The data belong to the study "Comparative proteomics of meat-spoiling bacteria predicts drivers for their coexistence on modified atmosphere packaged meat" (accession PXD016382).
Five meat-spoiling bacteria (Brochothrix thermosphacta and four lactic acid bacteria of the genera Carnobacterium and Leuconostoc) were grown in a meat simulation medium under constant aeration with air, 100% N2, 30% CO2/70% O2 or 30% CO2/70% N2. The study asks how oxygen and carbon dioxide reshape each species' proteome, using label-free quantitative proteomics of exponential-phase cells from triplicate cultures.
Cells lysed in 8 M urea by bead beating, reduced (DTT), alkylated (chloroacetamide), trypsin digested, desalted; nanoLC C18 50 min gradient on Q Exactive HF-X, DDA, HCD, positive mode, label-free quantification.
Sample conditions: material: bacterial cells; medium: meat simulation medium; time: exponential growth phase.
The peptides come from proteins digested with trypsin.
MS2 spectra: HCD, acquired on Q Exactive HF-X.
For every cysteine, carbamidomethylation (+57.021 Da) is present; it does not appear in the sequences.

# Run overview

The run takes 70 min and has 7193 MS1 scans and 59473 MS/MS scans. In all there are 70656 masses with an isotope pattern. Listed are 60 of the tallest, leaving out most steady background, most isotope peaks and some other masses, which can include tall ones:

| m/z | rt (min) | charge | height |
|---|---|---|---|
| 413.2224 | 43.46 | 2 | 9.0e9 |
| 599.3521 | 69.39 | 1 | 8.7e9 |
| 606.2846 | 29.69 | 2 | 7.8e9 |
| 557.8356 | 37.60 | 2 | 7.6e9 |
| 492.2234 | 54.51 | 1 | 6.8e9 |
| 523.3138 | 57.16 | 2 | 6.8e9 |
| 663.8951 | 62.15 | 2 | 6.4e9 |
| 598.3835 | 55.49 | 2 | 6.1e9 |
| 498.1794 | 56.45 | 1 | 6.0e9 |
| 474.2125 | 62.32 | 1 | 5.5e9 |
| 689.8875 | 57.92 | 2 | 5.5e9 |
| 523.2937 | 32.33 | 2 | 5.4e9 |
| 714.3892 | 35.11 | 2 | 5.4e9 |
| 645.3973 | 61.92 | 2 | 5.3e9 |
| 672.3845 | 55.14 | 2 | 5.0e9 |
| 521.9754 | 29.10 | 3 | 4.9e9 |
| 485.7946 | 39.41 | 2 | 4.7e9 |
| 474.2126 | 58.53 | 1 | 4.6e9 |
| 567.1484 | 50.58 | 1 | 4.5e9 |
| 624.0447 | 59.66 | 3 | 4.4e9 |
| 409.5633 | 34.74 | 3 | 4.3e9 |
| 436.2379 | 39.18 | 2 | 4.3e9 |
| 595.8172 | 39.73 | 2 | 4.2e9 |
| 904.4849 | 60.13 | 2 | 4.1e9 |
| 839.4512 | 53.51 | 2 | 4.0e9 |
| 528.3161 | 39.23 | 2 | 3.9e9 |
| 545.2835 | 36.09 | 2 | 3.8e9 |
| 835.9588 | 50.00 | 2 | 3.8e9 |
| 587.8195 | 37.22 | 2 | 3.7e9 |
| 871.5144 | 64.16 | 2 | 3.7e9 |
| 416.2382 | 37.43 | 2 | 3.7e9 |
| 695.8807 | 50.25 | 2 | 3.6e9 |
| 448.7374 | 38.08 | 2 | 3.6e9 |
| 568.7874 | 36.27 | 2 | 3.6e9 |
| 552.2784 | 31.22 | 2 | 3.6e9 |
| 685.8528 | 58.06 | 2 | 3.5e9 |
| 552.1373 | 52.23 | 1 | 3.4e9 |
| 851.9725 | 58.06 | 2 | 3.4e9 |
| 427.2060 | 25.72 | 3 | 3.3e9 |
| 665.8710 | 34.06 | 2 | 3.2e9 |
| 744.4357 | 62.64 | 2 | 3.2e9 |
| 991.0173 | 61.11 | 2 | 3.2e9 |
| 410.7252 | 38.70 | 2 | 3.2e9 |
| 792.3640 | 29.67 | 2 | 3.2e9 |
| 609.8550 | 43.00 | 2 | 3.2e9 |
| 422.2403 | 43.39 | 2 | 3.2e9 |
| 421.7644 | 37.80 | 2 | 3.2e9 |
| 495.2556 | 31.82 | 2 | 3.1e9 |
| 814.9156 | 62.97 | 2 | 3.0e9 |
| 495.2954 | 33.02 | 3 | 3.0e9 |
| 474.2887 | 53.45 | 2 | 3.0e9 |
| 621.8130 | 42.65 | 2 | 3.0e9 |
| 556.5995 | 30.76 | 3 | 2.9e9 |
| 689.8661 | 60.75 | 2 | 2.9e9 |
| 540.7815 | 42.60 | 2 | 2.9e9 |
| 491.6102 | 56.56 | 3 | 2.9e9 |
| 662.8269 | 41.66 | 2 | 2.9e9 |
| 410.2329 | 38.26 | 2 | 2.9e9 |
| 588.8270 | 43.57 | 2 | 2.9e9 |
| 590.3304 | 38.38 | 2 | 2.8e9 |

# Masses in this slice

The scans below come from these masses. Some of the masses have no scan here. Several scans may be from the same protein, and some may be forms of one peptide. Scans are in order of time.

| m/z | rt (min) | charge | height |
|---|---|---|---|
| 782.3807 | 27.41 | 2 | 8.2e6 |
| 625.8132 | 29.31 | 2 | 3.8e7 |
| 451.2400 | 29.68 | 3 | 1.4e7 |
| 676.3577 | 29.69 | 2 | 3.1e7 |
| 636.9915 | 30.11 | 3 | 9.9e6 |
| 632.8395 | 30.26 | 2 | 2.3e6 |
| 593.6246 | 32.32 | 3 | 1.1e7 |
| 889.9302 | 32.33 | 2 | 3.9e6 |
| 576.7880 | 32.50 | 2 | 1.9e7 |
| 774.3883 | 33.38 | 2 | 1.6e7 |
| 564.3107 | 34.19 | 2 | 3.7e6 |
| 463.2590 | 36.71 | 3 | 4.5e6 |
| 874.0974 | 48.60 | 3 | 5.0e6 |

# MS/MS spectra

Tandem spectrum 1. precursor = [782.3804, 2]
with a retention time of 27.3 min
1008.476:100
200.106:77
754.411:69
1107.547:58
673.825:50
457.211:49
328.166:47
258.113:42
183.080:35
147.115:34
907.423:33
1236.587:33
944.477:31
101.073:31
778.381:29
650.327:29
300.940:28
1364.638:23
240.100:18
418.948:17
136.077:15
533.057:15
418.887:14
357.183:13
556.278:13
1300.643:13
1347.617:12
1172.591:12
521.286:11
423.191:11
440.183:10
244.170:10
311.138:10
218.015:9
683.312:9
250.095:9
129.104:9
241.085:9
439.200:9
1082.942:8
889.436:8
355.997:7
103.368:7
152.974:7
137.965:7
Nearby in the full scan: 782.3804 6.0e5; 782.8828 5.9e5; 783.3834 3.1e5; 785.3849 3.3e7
Annotation:
mz,ion
1008.476,y8
200.106,b2
1107.547,y9
673.825,y11-H2O++
457.211,b4
328.166,b3
258.113,int QE
183.080,b2-NH3
147.115,y1
907.423,y7
1236.587,y10
944.477,y8-CH4SO
101.073,immonium Q
778.381,y6
650.327,y5
1364.638,y11
240.100,int QE-H2O
357.183,int QEV
556.278,b5
1300.643,y11-CH4SO
1347.617,y11-NH3
1172.591,y10-CH4SO
521.286,y4
440.183,b4-NH3
311.138,b3-NH3
129.104,y1-H2O
439.200,b4-H2O
Best hit: AQQEVTEQEM(ox)QVK - 99%

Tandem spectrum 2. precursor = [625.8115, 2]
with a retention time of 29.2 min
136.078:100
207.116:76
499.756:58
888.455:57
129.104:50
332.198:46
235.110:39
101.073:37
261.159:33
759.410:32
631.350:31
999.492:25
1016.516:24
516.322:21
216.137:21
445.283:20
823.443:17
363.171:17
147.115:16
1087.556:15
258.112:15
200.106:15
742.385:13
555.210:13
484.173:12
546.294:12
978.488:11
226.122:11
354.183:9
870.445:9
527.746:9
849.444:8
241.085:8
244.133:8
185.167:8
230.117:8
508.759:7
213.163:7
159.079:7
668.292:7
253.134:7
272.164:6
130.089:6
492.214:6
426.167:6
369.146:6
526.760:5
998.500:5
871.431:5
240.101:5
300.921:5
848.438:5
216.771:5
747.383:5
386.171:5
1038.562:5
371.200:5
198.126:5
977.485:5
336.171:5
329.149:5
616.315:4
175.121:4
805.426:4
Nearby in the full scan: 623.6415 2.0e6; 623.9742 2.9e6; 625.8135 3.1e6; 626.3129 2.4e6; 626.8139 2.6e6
Annotation:
mz,ion
136.078,immonium Y
207.116,a2
499.756,y9-H2O++
888.455,y8
129.104,y1-H2O
332.198,y3
235.110,b2
101.073,immonium Q
261.159,y2
759.410,y7
631.350,y6
999.492,y9-NH3
1016.516,y9
516.322,y5
445.283,y4
363.171,b3
147.115,y1
1087.556,y10
258.112,int QE
200.106,int AQ
742.385,y7-NH3
870.445,y8-H2O
244.133,y2-NH3
230.117,int QE-CO
508.759,y9++
130.089,y1-NH3
492.214,b4
998.500,y9-H2O
871.431,y8-NH3
240.101,int QE-H2O
386.171,int QEQ
371.200,y7-H2O++
329.149,int AQE
Best hit: YAQEQDALANK - 99%

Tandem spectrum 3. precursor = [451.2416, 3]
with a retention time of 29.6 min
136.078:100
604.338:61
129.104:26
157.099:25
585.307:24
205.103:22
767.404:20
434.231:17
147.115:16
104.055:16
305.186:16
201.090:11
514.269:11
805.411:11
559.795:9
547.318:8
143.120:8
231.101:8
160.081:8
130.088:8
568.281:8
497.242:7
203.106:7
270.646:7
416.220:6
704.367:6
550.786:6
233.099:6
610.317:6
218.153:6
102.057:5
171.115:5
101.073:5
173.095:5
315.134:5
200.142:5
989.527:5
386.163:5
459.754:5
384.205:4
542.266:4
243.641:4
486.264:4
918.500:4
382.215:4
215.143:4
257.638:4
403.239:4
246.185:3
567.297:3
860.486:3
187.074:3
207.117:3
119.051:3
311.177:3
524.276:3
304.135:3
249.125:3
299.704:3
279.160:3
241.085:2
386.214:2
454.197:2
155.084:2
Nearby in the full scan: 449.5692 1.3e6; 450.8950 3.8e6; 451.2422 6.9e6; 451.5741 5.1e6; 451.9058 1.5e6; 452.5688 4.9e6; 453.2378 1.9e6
Annotation:
mz,ion
136.078,immonium Y
604.338,y6
129.104,y1-H2O
585.307,b6
767.404,y7
434.231,y4
147.115,y1
305.186,y3
514.269,b5
547.318,y5
143.120,int GL-CO
130.088,y1-NH3
568.281,b6-NH3
497.242,b5-NH3
416.220,y4-H2O
218.153,y2
102.057,immonium E
171.115,int GL
101.073,immonium Q
315.134,int ADQ
200.142,b2
384.205,y7++
257.638,b5++
567.297,b6-H2O
187.074,int AD
249.125,b5-NH3++
Best hit: AKADQAYGLESAK - 99%

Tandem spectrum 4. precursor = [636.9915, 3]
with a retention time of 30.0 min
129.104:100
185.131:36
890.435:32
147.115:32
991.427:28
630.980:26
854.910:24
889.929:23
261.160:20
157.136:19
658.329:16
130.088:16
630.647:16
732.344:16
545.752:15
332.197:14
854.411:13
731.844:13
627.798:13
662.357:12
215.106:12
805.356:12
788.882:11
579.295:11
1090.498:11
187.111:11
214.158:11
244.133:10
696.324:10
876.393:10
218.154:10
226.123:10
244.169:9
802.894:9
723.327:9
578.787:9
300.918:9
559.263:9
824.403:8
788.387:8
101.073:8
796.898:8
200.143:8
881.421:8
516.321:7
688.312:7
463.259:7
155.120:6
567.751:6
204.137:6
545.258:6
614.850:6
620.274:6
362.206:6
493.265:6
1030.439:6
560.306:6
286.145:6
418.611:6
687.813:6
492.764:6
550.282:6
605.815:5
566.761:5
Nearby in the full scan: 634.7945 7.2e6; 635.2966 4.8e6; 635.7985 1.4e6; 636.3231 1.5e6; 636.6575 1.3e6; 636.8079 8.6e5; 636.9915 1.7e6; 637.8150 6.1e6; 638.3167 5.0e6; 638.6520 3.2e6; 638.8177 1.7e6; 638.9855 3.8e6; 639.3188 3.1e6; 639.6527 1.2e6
Annotation:
mz,ion
129.104,y1-H2O
890.435,y16++ M+1
147.115,y1
630.980,precursor-NH3+++ M+1
854.910,y15++ M+1
889.929,y16++
261.160,y2
130.088,y1-NH3
630.647,precursor-NH3+++
732.344,b13++ M+1
332.197,y3
854.411,y15++
731.844,b13++
788.882,b14++ M+1
244.133,y2-NH3
696.324,b12++
723.327,b13-NH3++
788.387,b14++
101.073,immonium Q
796.898,y14++
200.143,b2
881.421,y16-NH3++
516.321,y5
688.312,b12-NH3++ M+1
687.813,b12-NH3++
Best hit: KADADRYAQEQDALANK via the M+2 peak - 99%

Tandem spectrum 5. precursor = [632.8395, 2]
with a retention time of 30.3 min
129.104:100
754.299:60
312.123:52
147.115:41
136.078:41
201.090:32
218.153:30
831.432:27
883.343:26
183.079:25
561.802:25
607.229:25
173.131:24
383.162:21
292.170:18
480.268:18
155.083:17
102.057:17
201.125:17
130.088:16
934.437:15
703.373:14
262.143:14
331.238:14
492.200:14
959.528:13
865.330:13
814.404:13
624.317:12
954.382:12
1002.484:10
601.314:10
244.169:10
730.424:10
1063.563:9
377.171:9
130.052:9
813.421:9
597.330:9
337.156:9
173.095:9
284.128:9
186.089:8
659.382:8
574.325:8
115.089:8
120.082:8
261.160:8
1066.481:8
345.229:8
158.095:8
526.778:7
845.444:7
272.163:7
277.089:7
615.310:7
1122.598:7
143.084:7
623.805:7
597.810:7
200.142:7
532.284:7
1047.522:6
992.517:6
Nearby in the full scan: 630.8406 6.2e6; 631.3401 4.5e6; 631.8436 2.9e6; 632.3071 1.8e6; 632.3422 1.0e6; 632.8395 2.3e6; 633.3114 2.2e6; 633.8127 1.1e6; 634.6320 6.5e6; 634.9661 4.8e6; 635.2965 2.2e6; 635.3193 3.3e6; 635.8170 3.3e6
Annotation:
mz,ion
129.104,y1-H2O
147.115,y1
136.078,immonium Y
218.153,y2
831.432,y7
561.802,y9++
480.268,y8++
102.057,immonium E
201.125,y2-NH3
130.088,y1-NH3
934.437,b8
703.373,y6
331.238,y3
959.528,y8
814.404,y7-NH3
813.421,y7-H2O
574.325,y5
115.089,a2
1122.598,y9
143.084,b2
200.142,y2-H2O
1047.522,b9
Best hit: AAYKQEQDIAK - 99%

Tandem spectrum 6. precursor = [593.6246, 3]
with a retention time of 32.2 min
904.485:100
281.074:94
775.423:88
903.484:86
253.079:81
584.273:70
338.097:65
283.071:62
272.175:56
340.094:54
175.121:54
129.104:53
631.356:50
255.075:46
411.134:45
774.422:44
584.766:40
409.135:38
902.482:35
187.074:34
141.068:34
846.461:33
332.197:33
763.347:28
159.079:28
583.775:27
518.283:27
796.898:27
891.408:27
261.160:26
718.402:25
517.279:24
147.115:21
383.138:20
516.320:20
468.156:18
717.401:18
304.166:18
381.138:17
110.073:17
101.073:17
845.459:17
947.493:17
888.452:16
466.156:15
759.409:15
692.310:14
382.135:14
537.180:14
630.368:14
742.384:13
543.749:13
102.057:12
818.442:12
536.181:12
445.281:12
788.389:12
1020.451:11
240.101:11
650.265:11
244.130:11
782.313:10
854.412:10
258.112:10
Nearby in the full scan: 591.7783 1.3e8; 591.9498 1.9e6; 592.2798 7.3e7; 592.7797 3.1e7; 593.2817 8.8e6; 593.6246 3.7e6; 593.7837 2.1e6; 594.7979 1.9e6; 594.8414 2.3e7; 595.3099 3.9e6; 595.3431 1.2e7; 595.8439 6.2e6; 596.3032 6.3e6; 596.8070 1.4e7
Against scan 2, the neutral mass is about 528.24 Da heavier. Shared peaks include scan 2's y1, y2, y3, y4, y5, y7 and y8. Moved by the same mass: scan 2's b2 to 763.347 (b7 here), b3 to 891.408 (b8 here), b4 to 1020.451 (b9 here).
Annotation:
mz,ion
129.104,y1-H2O
187.074,b2
332.197,y3
763.347,b7
159.079,a2
796.898,y14++
891.408,b8
261.160,y2
147.115,y1
516.320,y5
101.073,immonium Q
888.452,y8
759.409,y7
692.310,b6
742.384,y7-NH3
102.057,immonium E
445.281,y4
788.389,y14-NH3++
1020.451,b9
240.101,b3-H2O
244.130,y2-NH3
854.412,y15++
258.112,b3
Best hit: ADADRYAQEQDALANK - 99%

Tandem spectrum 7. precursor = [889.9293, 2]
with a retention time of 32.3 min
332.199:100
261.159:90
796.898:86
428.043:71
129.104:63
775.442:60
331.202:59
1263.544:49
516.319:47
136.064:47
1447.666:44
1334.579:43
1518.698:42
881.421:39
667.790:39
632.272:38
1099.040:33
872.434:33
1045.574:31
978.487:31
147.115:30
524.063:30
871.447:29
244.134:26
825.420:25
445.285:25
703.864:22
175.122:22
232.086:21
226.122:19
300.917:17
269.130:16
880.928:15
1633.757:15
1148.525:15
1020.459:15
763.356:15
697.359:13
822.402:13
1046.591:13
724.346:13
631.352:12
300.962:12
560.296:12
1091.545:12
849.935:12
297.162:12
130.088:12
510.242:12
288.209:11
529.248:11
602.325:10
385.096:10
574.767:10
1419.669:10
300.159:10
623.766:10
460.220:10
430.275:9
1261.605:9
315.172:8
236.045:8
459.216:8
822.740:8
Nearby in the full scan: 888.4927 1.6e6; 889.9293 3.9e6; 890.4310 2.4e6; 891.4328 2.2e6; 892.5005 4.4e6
The same neutral mass as scan 6, in a different charge state and at about the same time. Recurring here: scan 6's b7, b9, y1, y2, y3, y4, y5 and y14++.
Annotation:
mz,ion
332.199,y3
261.159,y2
796.898,y14++
129.104,y1-H2O
1263.544,b11
516.319,y5
1447.666,b13
1334.579,b12
1518.698,b14
881.421,precursor-NH3++
667.790,b12++
632.272,b11++
147.115,y1
244.134,y2-NH3
445.285,y4
703.864,y12++
880.928,precursor-H2O++
1148.525,b10
1020.459,b9
763.356,b7
724.346,b13++
631.352,y6
130.088,y1-NH3
529.248,b5
574.767,b10++
1419.669,a13
300.159,int DAL
623.766,b11-NH3++
315.172,y3-NH3
Best hit: ADADRYAQEQDALANK - 99%

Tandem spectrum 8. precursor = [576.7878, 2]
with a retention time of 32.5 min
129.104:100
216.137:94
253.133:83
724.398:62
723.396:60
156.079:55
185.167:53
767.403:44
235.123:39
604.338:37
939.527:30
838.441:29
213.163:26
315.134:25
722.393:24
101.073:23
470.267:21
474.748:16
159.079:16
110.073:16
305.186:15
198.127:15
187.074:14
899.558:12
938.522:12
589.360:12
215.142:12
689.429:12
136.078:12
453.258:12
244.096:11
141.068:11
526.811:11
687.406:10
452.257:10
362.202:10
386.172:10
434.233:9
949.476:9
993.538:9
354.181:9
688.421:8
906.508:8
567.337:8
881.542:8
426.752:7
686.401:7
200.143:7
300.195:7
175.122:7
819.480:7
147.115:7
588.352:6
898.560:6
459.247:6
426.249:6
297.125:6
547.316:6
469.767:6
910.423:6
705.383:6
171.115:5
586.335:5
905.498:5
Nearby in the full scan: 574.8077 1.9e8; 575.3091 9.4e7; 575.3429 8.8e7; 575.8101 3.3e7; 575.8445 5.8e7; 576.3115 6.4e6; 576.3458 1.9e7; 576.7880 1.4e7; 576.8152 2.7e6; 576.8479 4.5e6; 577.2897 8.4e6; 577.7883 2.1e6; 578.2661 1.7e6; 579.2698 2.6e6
Relative to scan 3, this peptide measures about 199.14 Da lighter. Recurring here: scan 3's y1, y3, y4, y5, y6 and y7. Moved by the same mass: scan 3's b5 to 315.134 (b3 here), b6 to 386.172 (b4 here).
Annotation:
mz,ion
129.104,y1-H2O
767.403,y7
604.338,y6
838.441,y8
315.134,b3
101.073,immonium Q
474.748,y9-H2O++
159.079,a2
305.186,y3
187.074,b2
136.078,immonium Y
386.172,b4
434.233,y4
949.476,y9-NH3
200.143,y2-H2O
147.115,y1
297.125,b3-H2O
547.316,y5
Best hit: ADQAYGLESAK - 99%

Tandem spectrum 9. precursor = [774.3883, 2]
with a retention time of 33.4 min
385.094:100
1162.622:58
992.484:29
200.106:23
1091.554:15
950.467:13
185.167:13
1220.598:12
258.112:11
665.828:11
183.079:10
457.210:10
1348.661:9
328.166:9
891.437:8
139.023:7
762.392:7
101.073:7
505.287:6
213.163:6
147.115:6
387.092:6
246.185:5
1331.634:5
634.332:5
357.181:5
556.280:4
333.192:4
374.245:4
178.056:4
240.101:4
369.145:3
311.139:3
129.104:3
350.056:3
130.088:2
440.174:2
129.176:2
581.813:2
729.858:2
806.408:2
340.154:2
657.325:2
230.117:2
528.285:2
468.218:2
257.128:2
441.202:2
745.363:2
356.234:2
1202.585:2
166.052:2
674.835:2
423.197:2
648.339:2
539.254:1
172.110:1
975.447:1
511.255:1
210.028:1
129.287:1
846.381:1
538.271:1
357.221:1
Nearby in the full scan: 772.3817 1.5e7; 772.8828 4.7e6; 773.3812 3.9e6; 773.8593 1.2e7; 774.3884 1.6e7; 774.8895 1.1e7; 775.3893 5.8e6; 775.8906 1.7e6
Against scan 1, the neutral mass is about 15.98 Da lighter. The peaks in common include scan 1's b2, b3, b4, b5 and y1. Moved by the same mass: scan 1's y5 to 634.332, y6 to 762.392, y7 to 891.437, y8 to 992.484, y9 to 1091.554.
Annotation:
mz,ion
992.484,y8
200.106,b2
1091.554,y9
1220.598,y10
258.112,int QE
665.828,y11-H2O++
183.079,b2-NH3
457.210,b4
1348.661,y11
328.166,b3
891.437,y7
762.392,y6
101.073,immonium Q
505.287,y4
147.115,y1
246.185,y2
1331.634,y11-NH3
634.332,y5
357.181,int QEV
556.280,b5
374.245,y3
240.101,int QE-H2O
311.139,b3-NH3
129.104,y1-H2O
130.088,y1-NH3
729.858,y12-H2O++
657.325,b6
230.117,int QE-CO
528.285,a5
257.128,int QQ
745.363,y6-NH3
356.234,y3-H2O
1202.585,y10-H2O
674.835,y11++
539.254,b5-NH3
172.110,a2
538.271,b5-H2O
357.221,y3-NH3
Best hit: AQQEVTEQEMQVK - 90%

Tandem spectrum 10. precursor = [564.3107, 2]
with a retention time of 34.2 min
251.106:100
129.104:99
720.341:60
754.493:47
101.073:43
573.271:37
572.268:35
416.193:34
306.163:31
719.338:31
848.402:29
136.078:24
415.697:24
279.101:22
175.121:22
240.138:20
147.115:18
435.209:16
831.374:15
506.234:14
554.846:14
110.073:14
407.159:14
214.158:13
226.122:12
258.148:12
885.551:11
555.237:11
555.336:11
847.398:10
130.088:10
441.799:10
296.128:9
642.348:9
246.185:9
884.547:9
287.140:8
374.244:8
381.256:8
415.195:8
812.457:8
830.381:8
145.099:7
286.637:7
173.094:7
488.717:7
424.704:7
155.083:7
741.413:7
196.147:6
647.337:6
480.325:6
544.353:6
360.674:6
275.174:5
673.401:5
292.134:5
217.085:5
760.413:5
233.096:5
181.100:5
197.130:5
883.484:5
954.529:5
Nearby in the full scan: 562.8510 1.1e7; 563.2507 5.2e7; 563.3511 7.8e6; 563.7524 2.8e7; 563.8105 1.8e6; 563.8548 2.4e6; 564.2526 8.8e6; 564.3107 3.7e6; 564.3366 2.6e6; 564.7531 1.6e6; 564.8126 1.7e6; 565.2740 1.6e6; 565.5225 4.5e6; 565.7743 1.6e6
Annotation:
mz,ion
240.138,b2
147.115,y1
258.148,y2-H2O
130.088,y1-NH3
647.337,y5
760.413,y6
Best hit: (pyro)-QKQIELEEK - 90%

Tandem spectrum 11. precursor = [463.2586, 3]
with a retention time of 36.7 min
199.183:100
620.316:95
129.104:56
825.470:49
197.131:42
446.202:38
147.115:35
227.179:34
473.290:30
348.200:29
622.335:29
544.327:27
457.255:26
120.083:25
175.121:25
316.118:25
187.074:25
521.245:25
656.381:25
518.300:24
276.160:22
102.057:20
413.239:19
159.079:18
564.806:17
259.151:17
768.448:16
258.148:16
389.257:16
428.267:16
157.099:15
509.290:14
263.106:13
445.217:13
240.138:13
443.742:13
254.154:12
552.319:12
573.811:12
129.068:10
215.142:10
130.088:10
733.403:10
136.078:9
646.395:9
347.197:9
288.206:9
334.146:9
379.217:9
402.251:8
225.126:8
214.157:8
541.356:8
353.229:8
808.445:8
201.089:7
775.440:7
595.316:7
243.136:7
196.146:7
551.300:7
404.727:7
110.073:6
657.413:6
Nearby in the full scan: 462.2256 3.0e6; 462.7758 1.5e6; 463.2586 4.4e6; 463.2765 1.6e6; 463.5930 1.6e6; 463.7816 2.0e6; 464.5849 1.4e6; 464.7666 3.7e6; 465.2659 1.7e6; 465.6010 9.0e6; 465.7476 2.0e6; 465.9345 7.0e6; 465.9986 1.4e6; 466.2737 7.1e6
Annotation:
mz,ion
457.255,precursor-H2O+++
175.121,y1
518.300,y4
102.057,immonium E
564.806,y9-H2O++
389.257,y3
509.290,y8++
443.742,y7-H2O++
573.811,y9++
646.395,y5
379.217,y6-H2O++
225.126,b2-NH3
214.157,a2
775.440,y6
595.316,b5-H2O
Best hit: QIELEEKEITR - 99%

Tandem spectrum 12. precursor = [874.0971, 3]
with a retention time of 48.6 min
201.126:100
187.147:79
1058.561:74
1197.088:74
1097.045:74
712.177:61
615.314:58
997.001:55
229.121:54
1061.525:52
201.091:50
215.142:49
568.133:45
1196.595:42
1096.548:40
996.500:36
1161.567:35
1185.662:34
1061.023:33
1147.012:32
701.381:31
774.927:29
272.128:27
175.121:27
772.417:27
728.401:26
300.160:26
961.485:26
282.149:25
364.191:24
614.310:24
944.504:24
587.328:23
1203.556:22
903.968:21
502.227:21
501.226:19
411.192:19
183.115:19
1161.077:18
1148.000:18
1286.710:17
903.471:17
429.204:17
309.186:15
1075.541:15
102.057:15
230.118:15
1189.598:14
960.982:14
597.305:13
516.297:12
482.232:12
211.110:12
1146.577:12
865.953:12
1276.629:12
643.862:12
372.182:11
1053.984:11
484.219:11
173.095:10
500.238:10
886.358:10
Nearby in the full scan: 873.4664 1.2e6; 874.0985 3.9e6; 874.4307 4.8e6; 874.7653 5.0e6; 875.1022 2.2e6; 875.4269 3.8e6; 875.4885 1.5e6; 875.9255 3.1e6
Annotation:
mz,ion
201.126,a2
1197.088,y22++ M+1
1097.045,y20++ M+1
997.001,y18++ M+1
229.121,b2
1061.525,y19++ M+1
1196.595,y22++
1096.548,y20++
996.500,y18++
1061.023,y19++
701.381,y6
272.128,int AEA
175.121,y1
772.417,y7
300.160,b3
961.485,y17++ M+1
282.149,b3-H2O
944.504,y9
587.328,y5
903.968,y16++ M+1
411.192,b4-H2O
1161.077,y21++
903.471,y16++
429.204,b4
1075.541,y10
102.057,a1
960.982,y17++
516.297,y4
482.232,b5-H2O
211.110,b2-H2O
1146.577,y11
500.238,b5
Best hit: EVAEAEADQFRVEAMATANANQVR - 99%

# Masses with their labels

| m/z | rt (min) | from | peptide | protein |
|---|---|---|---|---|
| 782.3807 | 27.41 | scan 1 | AQQEVTEQEM(ox)QVK | Flotillin (A0A2R7ZYP2) |
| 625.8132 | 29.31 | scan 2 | YAQEQDALANK | Flotillin (A0A2R7ZYP2) |
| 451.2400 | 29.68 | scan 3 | AKADQAYGLESAK | Flotillin (A0A2R7ZYP2) |
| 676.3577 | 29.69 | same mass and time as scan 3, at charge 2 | AKADQAYGLESAK | Flotillin (A0A2R7ZYP2) |
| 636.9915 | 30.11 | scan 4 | KADADRYAQEQDALANK via the M+2 peak | Flotillin (A0A2R7ZYP2) |
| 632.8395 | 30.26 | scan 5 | AAYKQEQDIAK | Flotillin (A0A2R7ZYP2) |
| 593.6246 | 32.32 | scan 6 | ADADRYAQEQDALANK | Flotillin (A0A2R7ZYP2) |
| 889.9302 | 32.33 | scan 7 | ADADRYAQEQDALANK | Flotillin (A0A2R7ZYP2) |
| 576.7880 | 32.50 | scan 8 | ADQAYGLESAK | Flotillin (A0A2R7ZYP2) |
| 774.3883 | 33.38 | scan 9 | AQQEVTEQEMQVK | Flotillin (A0A2R7ZYP2) |
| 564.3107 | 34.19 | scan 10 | (pyro)-QKQIELEEK | Flotillin (A0A2R7ZYP2) |
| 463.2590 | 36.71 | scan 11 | QIELEEKEITR | Flotillin (A0A2R7ZYP2) |
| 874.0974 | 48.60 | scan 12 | EVAEAEADQFRVEAMATANANQVR | Flotillin (A0A2R7ZYP2) |

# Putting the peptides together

- Scans 1, 2, 3, 4, 5, 6, 7, 8, 9, 10, 11 and 12: 10 peptides of Flotillin (CKN69_01455, A0A2R7ZYP2). These scans cover residues 253-289, 294-306, 318-334 and 337-360 of its 485 residues.